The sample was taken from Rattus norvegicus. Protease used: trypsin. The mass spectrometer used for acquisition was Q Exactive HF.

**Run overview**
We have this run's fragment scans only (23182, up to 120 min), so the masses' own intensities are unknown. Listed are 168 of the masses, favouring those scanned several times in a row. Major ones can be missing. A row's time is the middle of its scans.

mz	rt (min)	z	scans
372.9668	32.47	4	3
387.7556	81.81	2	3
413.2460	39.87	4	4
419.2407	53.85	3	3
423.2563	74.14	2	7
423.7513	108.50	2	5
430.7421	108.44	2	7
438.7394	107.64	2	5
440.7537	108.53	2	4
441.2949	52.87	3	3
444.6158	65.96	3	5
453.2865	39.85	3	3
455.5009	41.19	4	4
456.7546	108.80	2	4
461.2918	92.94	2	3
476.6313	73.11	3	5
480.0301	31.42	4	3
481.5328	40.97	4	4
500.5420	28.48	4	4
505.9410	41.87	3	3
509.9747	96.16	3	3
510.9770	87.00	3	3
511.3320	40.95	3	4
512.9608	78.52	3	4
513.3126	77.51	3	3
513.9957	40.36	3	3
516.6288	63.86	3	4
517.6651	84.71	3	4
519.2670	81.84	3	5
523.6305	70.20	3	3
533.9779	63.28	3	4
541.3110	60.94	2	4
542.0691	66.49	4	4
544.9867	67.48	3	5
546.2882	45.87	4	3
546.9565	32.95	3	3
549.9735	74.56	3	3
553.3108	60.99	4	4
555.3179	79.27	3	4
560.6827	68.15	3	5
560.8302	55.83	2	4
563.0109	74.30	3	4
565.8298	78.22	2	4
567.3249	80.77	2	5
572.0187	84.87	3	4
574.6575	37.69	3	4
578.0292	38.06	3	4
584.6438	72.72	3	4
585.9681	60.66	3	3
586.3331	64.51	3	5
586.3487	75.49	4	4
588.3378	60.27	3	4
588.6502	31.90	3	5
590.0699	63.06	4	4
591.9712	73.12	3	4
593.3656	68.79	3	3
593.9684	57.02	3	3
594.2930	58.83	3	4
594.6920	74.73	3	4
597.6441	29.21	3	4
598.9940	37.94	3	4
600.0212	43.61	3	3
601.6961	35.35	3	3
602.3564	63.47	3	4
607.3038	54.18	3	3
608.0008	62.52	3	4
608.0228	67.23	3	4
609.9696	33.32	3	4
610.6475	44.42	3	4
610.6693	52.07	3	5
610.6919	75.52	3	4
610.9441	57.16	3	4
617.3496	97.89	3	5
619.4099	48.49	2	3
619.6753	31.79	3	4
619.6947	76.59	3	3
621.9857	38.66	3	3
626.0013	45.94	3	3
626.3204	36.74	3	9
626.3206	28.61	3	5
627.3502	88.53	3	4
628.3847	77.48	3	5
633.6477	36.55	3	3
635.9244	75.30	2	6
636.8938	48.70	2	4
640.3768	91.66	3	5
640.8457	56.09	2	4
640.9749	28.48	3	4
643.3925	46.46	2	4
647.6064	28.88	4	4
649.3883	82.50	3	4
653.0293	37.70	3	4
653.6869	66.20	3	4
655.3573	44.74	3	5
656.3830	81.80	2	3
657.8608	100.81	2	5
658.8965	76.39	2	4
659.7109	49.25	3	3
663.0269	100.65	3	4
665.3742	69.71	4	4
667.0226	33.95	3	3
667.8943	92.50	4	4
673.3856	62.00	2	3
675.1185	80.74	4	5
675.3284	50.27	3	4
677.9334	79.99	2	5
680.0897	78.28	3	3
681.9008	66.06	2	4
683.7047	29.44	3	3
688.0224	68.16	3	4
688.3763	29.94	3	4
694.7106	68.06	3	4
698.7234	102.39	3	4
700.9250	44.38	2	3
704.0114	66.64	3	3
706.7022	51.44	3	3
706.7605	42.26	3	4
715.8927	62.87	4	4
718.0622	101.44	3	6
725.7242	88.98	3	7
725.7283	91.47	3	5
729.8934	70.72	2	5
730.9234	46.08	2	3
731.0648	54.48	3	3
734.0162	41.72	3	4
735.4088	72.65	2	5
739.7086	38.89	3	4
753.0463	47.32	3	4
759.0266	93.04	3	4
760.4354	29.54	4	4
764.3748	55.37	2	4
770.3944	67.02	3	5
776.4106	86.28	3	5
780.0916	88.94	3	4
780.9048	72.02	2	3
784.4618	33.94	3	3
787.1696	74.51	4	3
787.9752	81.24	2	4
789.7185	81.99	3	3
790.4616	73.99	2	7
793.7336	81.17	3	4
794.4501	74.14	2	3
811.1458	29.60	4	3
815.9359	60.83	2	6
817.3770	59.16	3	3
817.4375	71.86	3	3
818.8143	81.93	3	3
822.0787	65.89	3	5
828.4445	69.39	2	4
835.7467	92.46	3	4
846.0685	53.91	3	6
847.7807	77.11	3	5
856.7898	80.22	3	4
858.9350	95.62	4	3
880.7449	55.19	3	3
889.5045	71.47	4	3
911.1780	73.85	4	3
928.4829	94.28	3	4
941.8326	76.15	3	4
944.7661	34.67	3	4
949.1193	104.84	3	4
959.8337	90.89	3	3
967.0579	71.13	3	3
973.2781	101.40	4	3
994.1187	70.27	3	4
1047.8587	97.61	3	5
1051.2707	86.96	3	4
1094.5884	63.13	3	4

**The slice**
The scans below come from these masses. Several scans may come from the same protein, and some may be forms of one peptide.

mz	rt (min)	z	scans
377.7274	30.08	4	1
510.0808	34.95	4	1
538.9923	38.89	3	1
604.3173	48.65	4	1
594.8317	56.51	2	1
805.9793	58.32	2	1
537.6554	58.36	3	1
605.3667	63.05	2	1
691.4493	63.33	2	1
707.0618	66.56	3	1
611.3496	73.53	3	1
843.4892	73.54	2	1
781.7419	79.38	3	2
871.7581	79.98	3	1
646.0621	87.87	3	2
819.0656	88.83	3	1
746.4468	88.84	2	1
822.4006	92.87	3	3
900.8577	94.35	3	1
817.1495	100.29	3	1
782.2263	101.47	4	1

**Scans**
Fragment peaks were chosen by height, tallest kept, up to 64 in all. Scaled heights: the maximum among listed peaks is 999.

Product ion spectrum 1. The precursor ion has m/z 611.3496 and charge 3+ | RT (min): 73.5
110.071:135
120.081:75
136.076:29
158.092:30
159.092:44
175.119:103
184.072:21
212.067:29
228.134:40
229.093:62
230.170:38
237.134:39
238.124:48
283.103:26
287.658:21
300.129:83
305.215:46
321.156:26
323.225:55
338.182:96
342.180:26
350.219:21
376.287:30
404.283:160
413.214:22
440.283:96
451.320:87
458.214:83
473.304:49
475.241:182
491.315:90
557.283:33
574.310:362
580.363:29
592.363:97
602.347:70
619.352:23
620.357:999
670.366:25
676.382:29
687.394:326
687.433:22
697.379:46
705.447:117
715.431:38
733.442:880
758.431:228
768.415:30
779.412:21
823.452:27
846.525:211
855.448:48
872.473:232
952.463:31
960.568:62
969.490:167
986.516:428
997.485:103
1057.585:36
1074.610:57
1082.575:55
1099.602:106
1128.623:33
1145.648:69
Ranking:
* (+304.21)-VSEIINNAIVHYR (99%)
Protein: Tetraspanin (Tspan33, A6IEE5)
Peak identities:
- 175.119: y1
- 338.182: y2
- 475.241: y3
- 238.124: y3++
- 574.310: y4
- 287.658: y4++
- 687.394: y5
- 758.431: y6
- 872.473: y7
- 986.516: y8
- 1099.602: y9
- 404.283: b1
- 491.315: b2
- 620.357: b3
- 733.442: b4
- 846.525: b5
- 960.568: b6
- 1074.610: b7
- 1145.648: b8
- 158.092: y1-NH3
- 321.156: y2-NH3
- 458.214: y3-NH3
- 557.283: y4-NH3
- 670.366: y5-NH3
- 855.448: y7-NH3
- 969.490: y8-NH3
- 1082.575: y9-NH3
- 473.304: b2-H2O
- 602.347: b3-H2O
- 715.431: b4-H2O
- 1057.585: b7-NH3
- 1128.623: b8-NH3
- 376.287: a1
- 592.363: a3
- 705.447: a4
- 228.134: internal IN
- 229.093: internal NN
- 237.134: internal VH
- 300.129: internal NNA
- 342.180: internal INN
- 350.219: internal IVH
- 413.214: internal INNA
- 110.071: imm. H
- 136.076: imm. Y
- 305.215: tag ion

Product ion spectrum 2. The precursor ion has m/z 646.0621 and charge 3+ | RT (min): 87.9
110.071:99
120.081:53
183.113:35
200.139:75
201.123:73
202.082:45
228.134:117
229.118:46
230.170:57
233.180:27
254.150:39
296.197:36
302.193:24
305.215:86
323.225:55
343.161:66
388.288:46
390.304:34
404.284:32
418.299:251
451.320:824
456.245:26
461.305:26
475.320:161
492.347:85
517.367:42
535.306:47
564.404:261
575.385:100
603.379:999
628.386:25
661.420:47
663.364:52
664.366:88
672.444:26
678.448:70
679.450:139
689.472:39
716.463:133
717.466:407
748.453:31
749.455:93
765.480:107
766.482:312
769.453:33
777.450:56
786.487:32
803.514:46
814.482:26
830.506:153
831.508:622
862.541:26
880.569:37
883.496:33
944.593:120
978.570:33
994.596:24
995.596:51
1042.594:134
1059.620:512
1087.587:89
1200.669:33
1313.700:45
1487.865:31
Ranking:
* (+304.21)-LGQLNIDISNIK(+304.21) (99%)
Protein: Glycerol kinase (Gk, Q63060)
Peak identities:
- 451.320: y1
- 564.404: y2
- 678.448: y3
- 765.480: y4
- 418.299: b1
- 475.320: b2
- 603.379: b3
- 716.463: b4
- 830.506: b5
- 661.420: y3-NH3
- 748.453: y4-NH3
- 390.304: a1
- 575.385: a3
- 183.113: internal IS-H2O
- 200.139: internal LN-CO
- 201.123: internal IS
- 202.082: internal SN
- 228.134: internal LN
- 229.118: internal ID
- 343.161: internal NID
- 456.245: internal LNID
- 305.215: tag ion

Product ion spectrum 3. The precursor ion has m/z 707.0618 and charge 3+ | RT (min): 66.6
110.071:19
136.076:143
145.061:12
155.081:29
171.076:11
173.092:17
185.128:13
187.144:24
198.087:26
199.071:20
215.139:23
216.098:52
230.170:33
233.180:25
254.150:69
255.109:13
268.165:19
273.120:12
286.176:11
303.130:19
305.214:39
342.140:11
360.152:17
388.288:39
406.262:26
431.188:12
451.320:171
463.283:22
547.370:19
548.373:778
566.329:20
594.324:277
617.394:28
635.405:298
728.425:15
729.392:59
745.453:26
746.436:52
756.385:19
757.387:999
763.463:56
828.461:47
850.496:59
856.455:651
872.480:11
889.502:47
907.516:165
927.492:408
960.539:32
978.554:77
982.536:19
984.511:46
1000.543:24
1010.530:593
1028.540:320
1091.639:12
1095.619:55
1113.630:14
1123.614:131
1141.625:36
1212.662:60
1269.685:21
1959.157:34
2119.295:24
Ranking:
* (+304.21)-TGMYVATLAGSQSPK(+304.21) (99%)
Protein: Sodium-dependent proline transporter (Slc6a7, P28573)
Peak identities:
- 451.320: y1
- 548.373: y2
- 635.405: y3
- 763.463: y4
- 850.496: y5
- 907.516: y6
- 978.554: y7
- 1091.639: y8
- 406.262: b1
- 463.283: b2
- 594.324: b3
- 757.387: b4
- 856.455: b5
- 927.492: b6
- 1028.540: b7
- 1141.625: b8
- 1212.662: b9
- 1269.685: b10
- 617.394: y3-H2O
- 745.453: y4-H2O
- 746.436: y4-NH3
- 889.502: y6-H2O
- 960.539: y7-H2O
- 1010.530: b7-H2O
- 1123.614: b8-H2O
- 566.329: a3
- 729.392: a4
- 828.461: a5
- 1000.543: a7
- 1113.630: a8
- 145.061: internal GS
- 155.081: internal AT-H2O
- 173.092: internal AT
- 185.128: internal LA
- 187.144: internal TL-CO
- 198.087: internal SQ-H2O
- 215.139: internal TL
- 216.098: internal SQ
- 255.109: internal GSQ-H2O
- 268.165: internal ATL-H2O
- 273.120: internal GSQ
- 286.176: internal ATL
- 303.130: internal SQS
- 360.152: internal GSQS
- 136.076: imm. Y
- 305.214: tag ion

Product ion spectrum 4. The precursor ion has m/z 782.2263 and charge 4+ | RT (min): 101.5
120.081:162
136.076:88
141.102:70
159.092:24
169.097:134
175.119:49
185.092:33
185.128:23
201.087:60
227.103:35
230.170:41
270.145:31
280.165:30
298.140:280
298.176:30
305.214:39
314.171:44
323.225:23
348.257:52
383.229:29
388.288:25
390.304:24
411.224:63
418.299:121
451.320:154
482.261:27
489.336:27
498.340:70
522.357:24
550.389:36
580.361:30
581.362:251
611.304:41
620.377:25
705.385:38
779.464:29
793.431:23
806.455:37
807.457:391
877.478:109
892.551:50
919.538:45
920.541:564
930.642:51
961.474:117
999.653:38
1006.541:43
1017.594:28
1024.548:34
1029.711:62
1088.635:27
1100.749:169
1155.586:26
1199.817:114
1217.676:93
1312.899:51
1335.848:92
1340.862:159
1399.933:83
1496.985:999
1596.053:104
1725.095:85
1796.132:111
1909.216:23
Ranking:
* (+304.21)-LYPELPAEIAEVPSLVAVK(+304.21)PLLR (99%)
Protein: Ectopic P-granules 5 autophagy tethering factor (Epg5, A0A0G2JZ84)
Peak identities:
- 175.119: y1
- 498.340: y4
- 930.642: y5
- 1029.711: y6
- 1100.749: y7
- 1199.817: y8
- 1312.899: y9
- 1399.933: y10
- 1496.985: y11
- 1596.053: y12
- 1725.095: y13
- 1796.132: y14
- 1909.216: y15
- 418.299: b1
- 581.362: b2
- 807.457: b4
- 920.541: b5
- 1017.594: b6
- 1088.635: b7
- 1217.676: b8
- 390.304: a1
- 779.464: a4
- 892.551: a5
- 141.102: internal PA-CO
- 169.097: internal PA
- 185.092: internal PS
- 185.128: internal IA
- 201.087: internal AE
- 227.103: internal PE
- 280.165: internal PSL-H2O
- 298.140: internal PAE
- 298.176: internal PSL
- 314.171: internal AEI
- 411.224: internal ELPA
- 482.261: internal PAEIA
- 611.304: internal PAEIAE
- 136.076: imm. Y
- 305.214: tag ion

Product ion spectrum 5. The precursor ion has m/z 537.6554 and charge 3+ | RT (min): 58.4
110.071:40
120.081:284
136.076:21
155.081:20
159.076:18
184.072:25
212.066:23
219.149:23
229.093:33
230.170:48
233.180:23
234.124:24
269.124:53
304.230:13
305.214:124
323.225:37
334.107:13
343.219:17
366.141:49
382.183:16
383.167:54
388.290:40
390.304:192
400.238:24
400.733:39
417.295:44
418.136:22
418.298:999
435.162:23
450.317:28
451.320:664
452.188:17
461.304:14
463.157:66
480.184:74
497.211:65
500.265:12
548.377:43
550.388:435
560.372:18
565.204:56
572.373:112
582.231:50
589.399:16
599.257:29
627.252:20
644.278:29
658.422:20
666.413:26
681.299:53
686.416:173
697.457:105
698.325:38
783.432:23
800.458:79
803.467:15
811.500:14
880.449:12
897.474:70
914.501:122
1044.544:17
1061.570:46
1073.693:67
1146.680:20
Ranking:
* (+304.21)-IPGNNNFVK(+304.21) (99%)
Protein: Glycerol kinase (Gk, Q63060)
Peak identities:
- 451.320: y1
- 550.388: y2
- 697.457: y3
- 811.500: y4
- 418.298: b1
- 572.373: b3
- 686.416: b4
- 800.458: b5
- 914.501: b6
- 1061.570: b7
- 783.432: b5-NH3
- 897.474: b6-NH3
- 1044.544: b7-NH3
- 390.304: a1
- 658.422: a4
- 155.081: internal PG
- 229.093: internal NN
- 269.124: internal PGN
- 383.167: internal PGNN
- 497.211: internal PGNNN
- 644.278: internal PGNNNF
- 120.081: imm. F
- 305.214: tag ion

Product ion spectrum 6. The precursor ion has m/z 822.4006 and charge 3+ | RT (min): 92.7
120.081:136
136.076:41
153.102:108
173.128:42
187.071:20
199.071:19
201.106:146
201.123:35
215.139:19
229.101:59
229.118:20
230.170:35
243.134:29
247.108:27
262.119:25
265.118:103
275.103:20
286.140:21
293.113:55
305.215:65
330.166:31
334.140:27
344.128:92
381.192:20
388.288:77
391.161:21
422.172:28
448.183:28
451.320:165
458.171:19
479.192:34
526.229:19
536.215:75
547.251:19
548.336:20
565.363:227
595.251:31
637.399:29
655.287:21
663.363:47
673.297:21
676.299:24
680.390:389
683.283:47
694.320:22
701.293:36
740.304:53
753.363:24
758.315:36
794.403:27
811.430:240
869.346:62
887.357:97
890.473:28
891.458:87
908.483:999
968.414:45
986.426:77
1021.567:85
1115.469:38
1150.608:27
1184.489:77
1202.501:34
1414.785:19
Ranking:
* EYFGGFGEVESIELPMDNK(+304.21) (99%)
Protein: Heterogeneous nuclear ribonucleoprotein D0 (Hnrnpd, Q9JJ54)
Peak identities:
- 451.320: y1
- 565.363: y2
- 680.390: y3
- 811.430: y4
- 908.483: y5
- 1021.567: y6
- 1150.608: y7
- 293.113: b2
- 701.293: b6
- 758.315: b7
- 887.357: b8
- 986.426: b9
- 1115.469: b10
- 1202.501: b11
- 548.336: y2-NH3
- 663.363: y3-NH3
- 794.403: y4-NH3
- 890.473: y5-H2O
- 891.458: y5-NH3
- 275.103: b2-H2O
- 422.172: b3-H2O
- 479.192: b4-H2O
- 536.215: b5-H2O
- 683.283: b6-H2O
- 740.304: b7-H2O
- 869.346: b8-H2O
- 968.414: b9-H2O
- 1184.489: b11-H2O
- 265.118: a2
- 673.297: a6
- 173.128: internal SI-CO
- 187.071: internal GE
- 201.106: internal PM-CO
- 201.123: internal SI
- 215.139: internal IE-CO
- 229.101: internal PM
- 229.118: internal EV
- 243.134: internal IE
- 262.119: internal FGG
- 286.140: internal GEV
- 330.166: internal ESI
- 334.140: internal FGE
- 344.128: internal PMD
- 391.161: internal GFGE
- 458.171: internal PMDN
- 120.081: imm. F
- 136.076: imm. Y
- 305.215: tag ion

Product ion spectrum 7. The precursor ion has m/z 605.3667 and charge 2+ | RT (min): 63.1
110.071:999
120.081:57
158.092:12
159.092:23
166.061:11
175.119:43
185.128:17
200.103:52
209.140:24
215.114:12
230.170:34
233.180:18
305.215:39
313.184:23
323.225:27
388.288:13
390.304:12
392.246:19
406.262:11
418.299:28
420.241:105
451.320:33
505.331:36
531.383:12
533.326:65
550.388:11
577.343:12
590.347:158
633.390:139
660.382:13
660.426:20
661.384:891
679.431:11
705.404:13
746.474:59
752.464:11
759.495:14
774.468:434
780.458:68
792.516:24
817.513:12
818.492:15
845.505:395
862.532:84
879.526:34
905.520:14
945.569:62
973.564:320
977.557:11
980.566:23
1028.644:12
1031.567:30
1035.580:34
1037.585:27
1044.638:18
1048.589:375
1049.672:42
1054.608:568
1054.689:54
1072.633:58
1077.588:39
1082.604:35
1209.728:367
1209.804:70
Ranking:
* (+304.21)-SLQFVVGR (90%)
Protein: Choline O-acetyltransferase (Chat, P32738)
Peak identities:
- 175.119: y1
- 577.343: y5
- 705.404: y6
- 818.492: y7
- 392.246: b1
- 505.331: b2
- 633.390: b3
- 780.458: b4
- 879.526: b5
- 158.092: y1-NH3
- 215.114: y2-NH3
- 752.464: a4
- 1209.728: parent
- 120.081: imm. F
- 305.215: tag ion

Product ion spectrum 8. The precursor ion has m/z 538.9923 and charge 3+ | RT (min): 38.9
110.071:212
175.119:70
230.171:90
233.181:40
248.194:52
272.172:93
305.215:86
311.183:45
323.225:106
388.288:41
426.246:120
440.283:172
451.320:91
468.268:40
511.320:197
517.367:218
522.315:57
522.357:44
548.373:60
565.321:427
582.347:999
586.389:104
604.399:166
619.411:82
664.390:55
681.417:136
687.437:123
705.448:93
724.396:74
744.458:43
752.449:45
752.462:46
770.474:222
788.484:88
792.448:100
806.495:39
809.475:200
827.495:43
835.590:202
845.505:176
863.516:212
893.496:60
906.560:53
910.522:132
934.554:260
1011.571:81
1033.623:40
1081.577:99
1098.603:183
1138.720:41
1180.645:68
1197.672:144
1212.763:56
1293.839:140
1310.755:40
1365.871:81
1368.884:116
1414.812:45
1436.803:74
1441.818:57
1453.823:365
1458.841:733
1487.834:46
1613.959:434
Ranking:
* (+304.21)-LVSTTGAVPGRPR (99%)
Protein: protein-tyrosine-phosphatase (Ptprd, A0ABK0LD14)
Peak identities:
- 175.119: y1
- 272.172: y2
- 582.347: y5
- 681.417: y6
- 752.449: y7
- 809.475: y8
- 910.522: y9
- 1011.571: y10
- 1098.603: y11
- 1197.672: y12
- 517.367: b2
- 604.399: b3
- 705.448: b4
- 806.495: b5
- 863.516: b6
- 934.554: b7
- 1033.623: b8
- 468.268: y4-NH3
- 565.321: y5-NH3
- 664.390: y6-NH3
- 792.448: y8-NH3
- 893.496: y9-NH3
- 1081.577: y11-NH3
- 1180.645: y12-NH3
- 586.389: b3-H2O
- 687.437: b4-H2O
- 788.484: b5-H2O
- 845.505: b6-H2O
- 906.560: a7
- 311.183: internal PGR
- 305.215: tag ion

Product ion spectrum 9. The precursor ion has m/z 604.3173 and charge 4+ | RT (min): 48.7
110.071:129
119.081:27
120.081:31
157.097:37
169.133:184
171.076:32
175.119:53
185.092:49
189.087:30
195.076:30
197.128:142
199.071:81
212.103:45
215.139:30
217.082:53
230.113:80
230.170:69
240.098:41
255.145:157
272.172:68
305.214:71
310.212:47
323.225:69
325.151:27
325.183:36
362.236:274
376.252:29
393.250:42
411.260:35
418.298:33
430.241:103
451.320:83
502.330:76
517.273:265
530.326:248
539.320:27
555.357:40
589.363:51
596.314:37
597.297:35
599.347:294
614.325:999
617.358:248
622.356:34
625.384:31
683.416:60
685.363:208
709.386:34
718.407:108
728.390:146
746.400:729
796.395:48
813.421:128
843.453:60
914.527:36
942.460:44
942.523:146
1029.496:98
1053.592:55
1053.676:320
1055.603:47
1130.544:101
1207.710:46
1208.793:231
Ranking:
* (+304.21)-GPASEPVLTQTSEQAPSSAPR (99%)
Protein: protein-tyrosine-phosphatase (Ptprd, A0ABK0LD14)
Peak identities:
- 175.119: y1
- 272.172: y2
- 430.241: y4
- 517.273: y5
- 614.325: y6
- 685.363: y7
- 813.421: y8
- 942.460: y9
- 1029.496: y10
- 1130.544: y11
- 362.236: b1
- 530.326: b3
- 617.358: b4
- 746.400: b5
- 843.453: b6
- 942.523: b7
- 1055.603: b8
- 255.145: y2-NH3
- 596.314: y6-H2O
- 597.297: y6-NH3
- 796.395: y8-NH3
- 599.347: b4-H2O
- 728.390: b5-H2O
- 502.330: a3
- 589.363: a4
- 718.407: a5
- 914.527: a7
- 157.097: internal PS-CO
- 169.133: internal PV-CO
- 171.076: internal TS-H2O
- 185.092: internal PS
- 189.087: internal TS
- 197.128: internal PV
- 199.071: internal SE-H2O
- 212.103: internal TQ-H2O
- 215.139: internal LT
- 217.082: internal SE
- 230.113: internal TQ
- 310.212: internal PVL
- 411.260: internal PVLT
- 539.320: internal PVLTQ
- 305.214: tag ion

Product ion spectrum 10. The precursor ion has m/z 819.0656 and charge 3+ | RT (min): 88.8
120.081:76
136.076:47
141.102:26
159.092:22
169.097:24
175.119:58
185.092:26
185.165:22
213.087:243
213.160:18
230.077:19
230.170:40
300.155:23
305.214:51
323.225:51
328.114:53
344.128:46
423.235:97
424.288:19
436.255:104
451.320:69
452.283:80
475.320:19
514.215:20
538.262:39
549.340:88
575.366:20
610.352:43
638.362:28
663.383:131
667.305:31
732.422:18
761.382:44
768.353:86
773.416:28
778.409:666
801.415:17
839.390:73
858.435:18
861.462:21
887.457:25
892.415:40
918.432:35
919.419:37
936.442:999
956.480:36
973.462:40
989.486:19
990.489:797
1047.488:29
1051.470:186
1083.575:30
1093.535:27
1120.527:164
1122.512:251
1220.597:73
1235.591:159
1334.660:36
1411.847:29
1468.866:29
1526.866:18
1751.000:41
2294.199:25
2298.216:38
Ranking:
* (+304.21)-MLNDPDMVLADPATEDTFR (99%)
Protein: CREB-regulated transcription coactivator 1 (Crtc1, Q157S1)
Peak identities:
- 175.119: y1
- 423.235: y3
- 538.262: y4
- 667.305: y5
- 768.353: y6
- 839.390: y7
- 936.442: y8
- 1051.470: y9
- 1122.512: y10
- 1235.591: y11
- 1334.660: y12
- 436.255: b1
- 549.340: b2
- 663.383: b3
- 778.409: b4
- 990.489: b6
- 1220.597: b8
- 918.432: y8-H2O
- 919.419: y8-NH3
- 761.382: b4-NH3
- 858.435: b5-NH3
- 973.462: b6-NH3
- 141.102: internal PA-CO
- 169.097: internal PA
- 185.092: internal DP-CO
- 185.165: internal VL-CO
- 213.087: internal DP
- 213.160: internal VL
- 230.077: internal ND
- 300.155: internal LAD
- 328.114: internal DPD
- 344.128: internal PDM
- 514.215: internal PATED
- 120.081: imm. F
- 305.214: tag ion

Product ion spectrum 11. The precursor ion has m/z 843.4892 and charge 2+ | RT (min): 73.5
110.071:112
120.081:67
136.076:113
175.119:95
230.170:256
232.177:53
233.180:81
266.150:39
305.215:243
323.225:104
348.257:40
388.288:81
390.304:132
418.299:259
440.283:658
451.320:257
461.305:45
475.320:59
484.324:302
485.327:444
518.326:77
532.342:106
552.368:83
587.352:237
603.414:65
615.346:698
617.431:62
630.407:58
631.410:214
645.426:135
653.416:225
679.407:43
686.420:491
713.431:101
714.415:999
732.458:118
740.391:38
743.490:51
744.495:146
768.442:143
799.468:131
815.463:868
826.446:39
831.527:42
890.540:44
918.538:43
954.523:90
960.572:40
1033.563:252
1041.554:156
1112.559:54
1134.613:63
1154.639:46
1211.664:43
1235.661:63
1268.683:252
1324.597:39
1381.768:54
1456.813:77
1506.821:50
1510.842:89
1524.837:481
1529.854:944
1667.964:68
Ranking:
* (+304.21)-IGGLSWDTTK(+304.21) (99%)
Protein: Heterogeneous nuclear ribonucleoprotein D0 (Hnrnpd, Q9JJ54)
Peak identities:
- 451.320: y1
- 552.368: y2
- 653.416: y3
- 768.442: y4
- 954.523: y5
- 1041.554: y6
- 1154.639: y7
- 1211.664: y8
- 1268.683: y9
- 418.299: b1
- 475.320: b2
- 532.342: b3
- 645.426: b4
- 732.458: b5
- 918.538: b6
- 1033.563: b7
- 1134.613: b8
- 1235.661: b9
- 390.304: a1
- 617.431: a4
- 890.540: a6
- 305.215: tag ion

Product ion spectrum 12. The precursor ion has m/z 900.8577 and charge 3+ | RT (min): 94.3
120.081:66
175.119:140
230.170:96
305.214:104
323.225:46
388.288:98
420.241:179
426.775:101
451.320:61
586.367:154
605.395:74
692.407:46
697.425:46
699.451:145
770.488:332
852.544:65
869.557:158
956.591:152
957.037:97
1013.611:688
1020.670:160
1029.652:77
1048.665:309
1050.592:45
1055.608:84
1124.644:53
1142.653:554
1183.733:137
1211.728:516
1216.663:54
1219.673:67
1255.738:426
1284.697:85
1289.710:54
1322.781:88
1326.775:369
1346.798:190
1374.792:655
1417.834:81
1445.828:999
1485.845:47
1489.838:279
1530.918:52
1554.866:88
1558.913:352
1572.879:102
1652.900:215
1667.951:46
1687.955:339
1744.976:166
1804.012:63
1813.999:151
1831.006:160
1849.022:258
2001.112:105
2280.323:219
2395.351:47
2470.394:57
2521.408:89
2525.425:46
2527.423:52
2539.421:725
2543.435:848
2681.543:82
Ranking:
* (+304.21)-DK(+304.21)PVYYALEGSVAIAGAVIR (99%)
Protein: Glycerol kinase (Gk, Q63060)
Peak identities:
- 175.119: y1
- 586.367: y6
- 699.451: y7
- 770.488: y8
- 869.557: y9
- 956.591: y10
- 1013.611: y11
- 1142.653: y12
- 1255.738: y13
- 1326.775: y14
- 1489.838: y15
- 1652.900: y16
- 1849.022: y18
- 420.241: b1
- 852.544: b2
- 426.775: b2++
- 1048.665: b4
- 1211.728: b5
- 1374.792: b6
- 1445.828: b7
- 1558.913: b8
- 1687.955: b9
- 1744.976: b10
- 1124.644: y12-H2O
- 1831.006: y18-H2O
- 1813.999: b11-H2O
- 957.037: b12-H2O++
- 2395.351: b18-H2O
- 1020.670: a4
- 1183.733: a5
- 1346.798: a6
- 1417.834: a7
- 1530.918: a8
- 305.214: tag ion

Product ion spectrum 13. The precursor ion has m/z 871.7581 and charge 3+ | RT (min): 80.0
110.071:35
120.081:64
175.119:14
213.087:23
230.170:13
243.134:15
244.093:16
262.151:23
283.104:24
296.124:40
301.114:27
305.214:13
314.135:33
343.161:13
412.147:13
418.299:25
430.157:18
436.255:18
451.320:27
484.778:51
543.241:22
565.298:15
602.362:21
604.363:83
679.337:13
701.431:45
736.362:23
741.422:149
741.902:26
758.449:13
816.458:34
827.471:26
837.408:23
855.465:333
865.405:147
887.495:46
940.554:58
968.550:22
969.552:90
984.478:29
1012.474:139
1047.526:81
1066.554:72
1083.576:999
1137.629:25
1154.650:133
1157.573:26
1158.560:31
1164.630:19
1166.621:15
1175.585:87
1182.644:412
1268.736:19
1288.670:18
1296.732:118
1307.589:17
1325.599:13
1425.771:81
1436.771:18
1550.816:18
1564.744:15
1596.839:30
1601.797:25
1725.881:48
Ranking:
* (+304.21)-MENGEFPDTIQC(+57.02)ADVQLVSR (99%)
Protein: Kallikrein i (Klk6, A0A1R3UDT9)
Peak identities:
- 175.119: y1
- 262.151: y2
- 602.362: y5
- 701.431: y6
- 816.458: y7
- 887.495: y8
- 1047.526: y9
- 1175.585: y10
- 1288.670: y11
- 1601.797: y14
- 436.255: b1
- 565.298: b2
- 679.337: b3
- 736.362: b4
- 865.405: b5
- 1012.474: b6
- 1325.599: b9
- 1157.573: y10-H2O
- 1158.560: y10-NH3
- 1307.589: b9-H2O
- 837.408: a5
- 984.478: a6
- 283.104: internal ENG-H2O
- 296.124: internal PDT-H2O
- 301.114: internal ENG
- 314.135: internal PDT
- 343.161: internal DVQ
- 430.157: internal ENGE
- 120.081: imm. F
- 305.214: tag ion

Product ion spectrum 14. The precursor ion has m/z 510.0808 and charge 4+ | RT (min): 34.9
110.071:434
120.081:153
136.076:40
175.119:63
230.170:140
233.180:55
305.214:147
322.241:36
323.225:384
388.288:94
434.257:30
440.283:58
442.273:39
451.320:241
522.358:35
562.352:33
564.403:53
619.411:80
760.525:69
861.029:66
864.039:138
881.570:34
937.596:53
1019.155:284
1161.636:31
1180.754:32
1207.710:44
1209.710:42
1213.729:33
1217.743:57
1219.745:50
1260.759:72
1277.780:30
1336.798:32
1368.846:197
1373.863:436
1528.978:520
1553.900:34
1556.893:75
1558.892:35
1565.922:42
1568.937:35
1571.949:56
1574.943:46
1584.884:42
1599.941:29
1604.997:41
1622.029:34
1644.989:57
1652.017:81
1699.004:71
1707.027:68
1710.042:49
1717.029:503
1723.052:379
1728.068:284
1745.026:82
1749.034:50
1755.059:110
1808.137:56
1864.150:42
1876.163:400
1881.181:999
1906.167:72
Ranking:
* (+304.21)-EK(+304.21)APSRPVLK(+304.21) (90%)
Protein: E3 ubiquitin-protein ligase TTC3 (Ttc3, D3ZSP7)
Peak identities:
- 451.320: y1
- 564.403: y2
- 760.525: y4
- 434.257: b1
- 937.596: b3
- 1277.780: b6
- 1260.759: b6-NH3
- 1019.155: parent++
- 305.214: tag ion

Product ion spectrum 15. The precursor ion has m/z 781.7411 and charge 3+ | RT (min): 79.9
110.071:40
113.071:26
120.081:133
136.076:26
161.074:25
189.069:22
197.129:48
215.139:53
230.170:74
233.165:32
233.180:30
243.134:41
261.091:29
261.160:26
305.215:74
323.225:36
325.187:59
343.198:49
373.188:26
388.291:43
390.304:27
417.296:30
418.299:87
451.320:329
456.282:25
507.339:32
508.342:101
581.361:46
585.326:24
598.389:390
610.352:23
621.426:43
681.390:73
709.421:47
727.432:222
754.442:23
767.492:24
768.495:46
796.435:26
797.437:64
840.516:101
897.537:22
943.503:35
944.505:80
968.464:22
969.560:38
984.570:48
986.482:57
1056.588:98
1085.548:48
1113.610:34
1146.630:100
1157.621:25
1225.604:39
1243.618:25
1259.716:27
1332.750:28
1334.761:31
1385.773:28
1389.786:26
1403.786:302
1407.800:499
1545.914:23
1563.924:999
Ranking:
* LTQIETGENVTGMELEFK(+304.21) (99%)
Protein: protein-tyrosine-phosphatase (Ptprd, A0ABK0LD14)
Peak identities:
- 451.320: y1
- 598.389: y2
- 727.432: y3
- 840.516: y4
- 969.560: y5
- 1157.621: y7
- 215.139: b2
- 343.198: b3
- 456.282: b4
- 585.326: b5
- 986.482: b9
- 1085.548: b10
- 1243.618: b12
- 581.361: y2-NH3
- 709.421: y3-H2O
- 197.129: b2-H2O
- 325.187: b3-H2O
- 968.464: b9-H2O
- 1225.604: b12-H2O
- 120.081: imm. F
- 305.215: tag ion

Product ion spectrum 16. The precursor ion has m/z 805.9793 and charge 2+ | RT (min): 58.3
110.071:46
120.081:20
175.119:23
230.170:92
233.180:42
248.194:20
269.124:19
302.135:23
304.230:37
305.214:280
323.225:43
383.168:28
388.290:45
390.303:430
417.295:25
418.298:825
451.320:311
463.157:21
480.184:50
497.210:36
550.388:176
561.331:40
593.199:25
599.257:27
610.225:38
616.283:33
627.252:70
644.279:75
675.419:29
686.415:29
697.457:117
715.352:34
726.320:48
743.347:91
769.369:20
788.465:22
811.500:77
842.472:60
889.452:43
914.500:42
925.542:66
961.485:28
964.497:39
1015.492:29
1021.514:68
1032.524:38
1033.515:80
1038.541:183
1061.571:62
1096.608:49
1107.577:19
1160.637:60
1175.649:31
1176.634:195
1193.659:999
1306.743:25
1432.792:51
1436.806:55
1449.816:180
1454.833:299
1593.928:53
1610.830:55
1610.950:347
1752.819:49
Same neutral mass as scan 5, in a different charge state and at about the same time. Shared peaks include that scan's b1, b4, b6, b7, y1, y2, y3 and y4.
Ranking:
* (+304.21)-IPGNNNFVK(+304.21) (99%)
Protein: Glycerol kinase (Gk, Q63060)
Peak identities:
- 451.320: y1
- 550.388: y2
- 697.457: y3
- 811.500: y4
- 925.542: y5
- 1096.608: y7
- 1193.659: y8
- 418.298: b1
- 686.415: b4
- 914.500: b6
- 1061.571: b7
- 1160.637: b8
- 1176.634: y8-NH3
- 390.303: a1
- 1610.950: parent
- 269.124: internal PGN
- 383.168: internal PGNN
- 497.210: internal PGNNN
- 644.279: internal PGNNNF
- 120.081: imm. F
- 305.214: tag ion

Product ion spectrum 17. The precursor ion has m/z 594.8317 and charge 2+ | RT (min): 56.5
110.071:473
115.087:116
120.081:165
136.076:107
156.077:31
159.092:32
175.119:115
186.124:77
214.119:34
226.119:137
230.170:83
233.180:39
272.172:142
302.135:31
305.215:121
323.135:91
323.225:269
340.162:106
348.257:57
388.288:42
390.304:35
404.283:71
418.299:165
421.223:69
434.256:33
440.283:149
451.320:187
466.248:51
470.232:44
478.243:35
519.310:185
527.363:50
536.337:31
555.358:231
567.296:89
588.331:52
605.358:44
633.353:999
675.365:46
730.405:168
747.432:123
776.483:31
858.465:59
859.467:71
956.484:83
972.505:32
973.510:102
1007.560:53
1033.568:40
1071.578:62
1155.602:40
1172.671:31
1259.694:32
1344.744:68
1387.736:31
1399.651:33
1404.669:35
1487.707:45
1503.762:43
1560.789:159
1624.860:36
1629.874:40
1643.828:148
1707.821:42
Ranking:
* (+304.21)-VDNPQNVV (98%)
Protein: Angiotensinogen (Agt, P01015)
Peak identities:
- 404.283: b1
- 519.310: b2
- 633.353: b3
- 730.405: b4
- 858.465: b5
- 972.505: b6
- 1071.578: b7
- 605.358: a3
- 340.162: internal NPQ
- 305.215: tag ion

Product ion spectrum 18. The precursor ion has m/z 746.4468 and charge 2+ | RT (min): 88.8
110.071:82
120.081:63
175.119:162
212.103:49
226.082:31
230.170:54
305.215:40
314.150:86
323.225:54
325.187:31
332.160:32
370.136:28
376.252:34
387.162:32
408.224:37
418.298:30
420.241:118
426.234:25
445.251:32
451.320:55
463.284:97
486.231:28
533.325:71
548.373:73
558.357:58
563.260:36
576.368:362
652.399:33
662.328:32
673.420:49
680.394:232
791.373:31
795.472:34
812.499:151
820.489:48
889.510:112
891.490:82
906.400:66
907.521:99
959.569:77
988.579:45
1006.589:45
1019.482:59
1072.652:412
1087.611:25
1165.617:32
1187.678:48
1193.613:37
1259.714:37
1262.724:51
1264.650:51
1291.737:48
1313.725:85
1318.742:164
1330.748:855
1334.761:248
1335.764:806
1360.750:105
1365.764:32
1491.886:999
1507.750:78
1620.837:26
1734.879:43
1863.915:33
Ranking:
* (+304.21)-DLFPNLTVIR (99%)
Protein: Insulin receptor (Insr, P15127) (or a close relative)
Peak identities:
- 175.119: y1
- 812.499: y7
- 959.569: y8
- 1072.652: y9
- 420.241: b1
- 533.325: b2
- 680.394: b3
- 891.490: b5
- 795.472: y7-NH3
- 1087.611: b7-H2O
- 652.399: a3
- 1491.886: parent
- 325.187: internal PNL
- 426.234: internal PNLT
- 120.081: imm. F
- 305.215: tag ion

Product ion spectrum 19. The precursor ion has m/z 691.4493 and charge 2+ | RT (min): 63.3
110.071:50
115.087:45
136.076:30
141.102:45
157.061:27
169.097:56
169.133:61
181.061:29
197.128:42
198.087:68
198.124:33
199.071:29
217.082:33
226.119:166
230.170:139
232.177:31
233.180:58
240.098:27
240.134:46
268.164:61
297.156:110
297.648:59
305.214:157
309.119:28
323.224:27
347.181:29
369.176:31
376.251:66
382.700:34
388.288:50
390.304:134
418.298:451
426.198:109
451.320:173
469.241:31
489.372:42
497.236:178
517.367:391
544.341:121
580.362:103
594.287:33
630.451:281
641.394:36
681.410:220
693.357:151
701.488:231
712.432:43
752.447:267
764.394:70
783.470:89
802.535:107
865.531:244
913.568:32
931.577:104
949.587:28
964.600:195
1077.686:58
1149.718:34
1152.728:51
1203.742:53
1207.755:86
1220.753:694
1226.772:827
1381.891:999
Ranking:
* (+304.21)-LVLATEK(+304.21) (99%)
Protein: Angiotensinogen (Agt, P01015)
Peak identities:
- 451.320: y1
- 580.362: y2
- 681.410: y3
- 752.447: y4
- 865.531: y5
- 964.600: y6
- 418.298: b1
- 517.367: b2
- 630.451: b3
- 701.488: b4
- 802.535: b5
- 931.577: b6
- 913.568: b6-H2O
- 390.304: a1
- 489.372: a2
- 1381.891: parent
- 305.214: tag ion

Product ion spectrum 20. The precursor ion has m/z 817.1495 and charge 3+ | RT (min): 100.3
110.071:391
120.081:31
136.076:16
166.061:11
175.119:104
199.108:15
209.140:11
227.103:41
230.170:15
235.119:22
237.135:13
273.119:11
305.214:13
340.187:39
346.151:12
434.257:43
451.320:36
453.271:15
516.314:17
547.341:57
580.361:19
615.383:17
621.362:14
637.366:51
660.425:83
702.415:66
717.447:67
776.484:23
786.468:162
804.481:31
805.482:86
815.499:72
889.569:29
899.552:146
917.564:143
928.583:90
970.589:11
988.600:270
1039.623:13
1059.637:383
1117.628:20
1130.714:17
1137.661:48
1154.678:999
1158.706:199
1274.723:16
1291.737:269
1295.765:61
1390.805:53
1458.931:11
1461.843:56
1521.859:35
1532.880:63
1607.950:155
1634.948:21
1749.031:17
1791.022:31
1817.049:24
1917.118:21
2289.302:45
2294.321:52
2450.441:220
Ranking:
* (+304.21)-ELLGSIAAVHPEIISVLLDR (99%)
Protein: Ectopic P-granules 5 autophagy tethering factor (Epg5, A0A0G2JZ84)
Peak identities:
- 175.119: y1
- 516.314: y4
- 615.383: y5
- 702.415: y6
- 815.499: y7
- 928.583: y8
- 1154.678: y10
- 1291.737: y11
- 1390.805: y12
- 1461.843: y13
- 1532.880: y14
- 434.257: b1
- 547.341: b2
- 660.425: b3
- 717.447: b4
- 804.481: b5
- 917.564: b6
- 988.600: b7
- 1059.637: b8
- 1158.706: b9
- 1295.765: b10
- 1521.859: b12
- 1634.948: b13
- 273.119: y2-NH3
- 1039.623: y9-H2O
- 1137.661: y10-NH3
- 637.366: y11-H2O++
- 786.468: b5-H2O
- 899.552: b6-H2O
- 970.589: b7-H2O
- 1817.049: b15-H2O
- 776.484: a5
- 889.569: a6
- 1130.714: a9
- 199.108: internal PE-CO
- 209.140: internal VH-CO
- 227.103: internal PE
- 235.119: internal HP
- 237.135: internal VH
- 340.187: internal PEI
- 453.271: internal PEII
- 110.071: imm. H
- 305.214: tag ion

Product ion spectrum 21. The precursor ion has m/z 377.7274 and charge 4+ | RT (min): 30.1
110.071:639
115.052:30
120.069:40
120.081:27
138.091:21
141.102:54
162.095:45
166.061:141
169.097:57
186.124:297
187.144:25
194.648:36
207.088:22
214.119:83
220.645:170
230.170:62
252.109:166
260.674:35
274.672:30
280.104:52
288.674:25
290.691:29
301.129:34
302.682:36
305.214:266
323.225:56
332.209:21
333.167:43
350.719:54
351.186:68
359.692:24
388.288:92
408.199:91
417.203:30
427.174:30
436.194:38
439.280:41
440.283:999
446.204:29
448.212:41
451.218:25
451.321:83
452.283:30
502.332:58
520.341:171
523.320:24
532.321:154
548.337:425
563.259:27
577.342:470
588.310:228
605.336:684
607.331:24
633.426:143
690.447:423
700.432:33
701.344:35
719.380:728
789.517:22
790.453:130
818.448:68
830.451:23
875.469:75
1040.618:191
Ranking:
* (+304.21)-YHNVGLS(-18.01)K(+304.21) (90%)
Protein: Heterogeneous nuclear ribonucleoprotein D0 (Hnrnpd, Q9JJ54)
Peak identities:
- 451.321: y1
- 520.341: y2
- 260.674: y2++
- 633.426: y3
- 690.447: y4
- 789.517: y5
- 452.283: y6++
- 1040.618: y7
- 605.336: b2
- 719.380: b3
- 818.448: b4
- 875.469: b5
- 502.332: y2-H2O
- 351.186: b3-H2O++
- 440.283: a1
- 577.342: a2
- 790.453: a4
- 186.124: internal NV-CO
- 214.119: internal NV
- 252.109: internal HN
- 408.199: internal HNVG
- 110.071: imm. H
- 305.214: tag ion

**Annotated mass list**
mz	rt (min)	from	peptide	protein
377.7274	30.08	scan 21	(+304.21)-YHNVGLS(-18.01)K(+304.21)	Hnrnpd
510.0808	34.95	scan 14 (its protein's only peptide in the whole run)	(+304.21)-EK(+304.21)APSRPVLK(+304.21)	Ttc3 (rests on one peptide)
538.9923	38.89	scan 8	(+304.21)-LVSTTGAVPGRPR	Ptprd
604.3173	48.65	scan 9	(+304.21)-GPASEPVLTQTSEQAPSSAPR	Ptprd
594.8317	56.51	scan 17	(+304.21)-VDNPQNVV	Agt
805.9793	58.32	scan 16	(+304.21)-IPGNNNFVK(+304.21)	Gk
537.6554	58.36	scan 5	(+304.21)-IPGNNNFVK(+304.21)	Gk
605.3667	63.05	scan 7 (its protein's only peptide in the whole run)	(+304.21)-SLQFVVGR	Chat (rests on one peptide)
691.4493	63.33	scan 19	(+304.21)-LVLATEK(+304.21)	Agt
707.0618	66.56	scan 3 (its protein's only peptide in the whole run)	(+304.21)-TGMYVATLAGSQSPK(+304.21)	Slc6a7 (rests on one peptide)
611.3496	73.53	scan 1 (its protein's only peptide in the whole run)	(+304.21)-VSEIINNAIVHYR	Tspan33 (rests on one peptide)
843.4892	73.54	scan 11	(+304.21)-IGGLSWDTTK(+304.21)	Hnrnpd
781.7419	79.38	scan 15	LTQIETGENVTGMELEFK(+304.21)	Ptprd
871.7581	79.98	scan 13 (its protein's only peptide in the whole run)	(+304.21)-MENGEFPDTIQC(+57.02)ADVQLVSR	Klk6 (rests on one peptide)
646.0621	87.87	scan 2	(+304.21)-LGQLNIDISNIK(+304.21)	Gk
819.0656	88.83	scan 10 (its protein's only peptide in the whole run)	(+304.21)-MLNDPDMVLADPATEDTFR	Crtc1 (rests on one peptide)
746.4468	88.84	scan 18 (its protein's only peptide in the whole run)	(+304.21)-DLFPNLTVIR	Insr (or a close relative) (rests on one peptide)
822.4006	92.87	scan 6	EYFGGFGEVESIELPMDNK(+304.21)	Hnrnpd
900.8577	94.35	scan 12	(+304.21)-DK(+304.21)PVYYALEGSVAIAGAVIR	Gk
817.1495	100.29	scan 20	(+304.21)-ELLGSIAAVHPEIISVLLDR	Epg5
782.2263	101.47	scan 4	(+304.21)-LYPELPAEIAEVPSLVAVK(+304.21)PLLR	Epg5

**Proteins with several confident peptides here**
- Scans 2, 5, 12 and 16: 3 peptides of Glycerol kinase (Gk, Q63060). These scans cover residues 75-86, 130-138 and 317-336 of its 559 residues.
- Scans 4 and 20: 2 peptides of Ectopic P-granules 5 autophagy tethering factor (Epg5, A0A0G2JZ84). These scans cover residues 214-236 and 820-839 of its 2575 residues.
- Scans 6, 11 and 21: 3 peptides of Heterogeneous nuclear ribonucleoprotein D0 (Hnrnpd, Q9JJ54). These scans cover residues 99-108, 198-216 and 242-249 of its 353 residues.
- Scans 8, 9 and 15: 3 peptides of protein-tyrosine-phosphatase (Ptprd, A0ABK0LD14). These scans cover residues 405-425, 819-831 and 1649-1666 of its 1929 residues.
- Scans 17 and 19: 2 peptides of Angiotensinogen (Agt, P01015). These scans cover residues 79-85 and 470-477 of its 477 residues.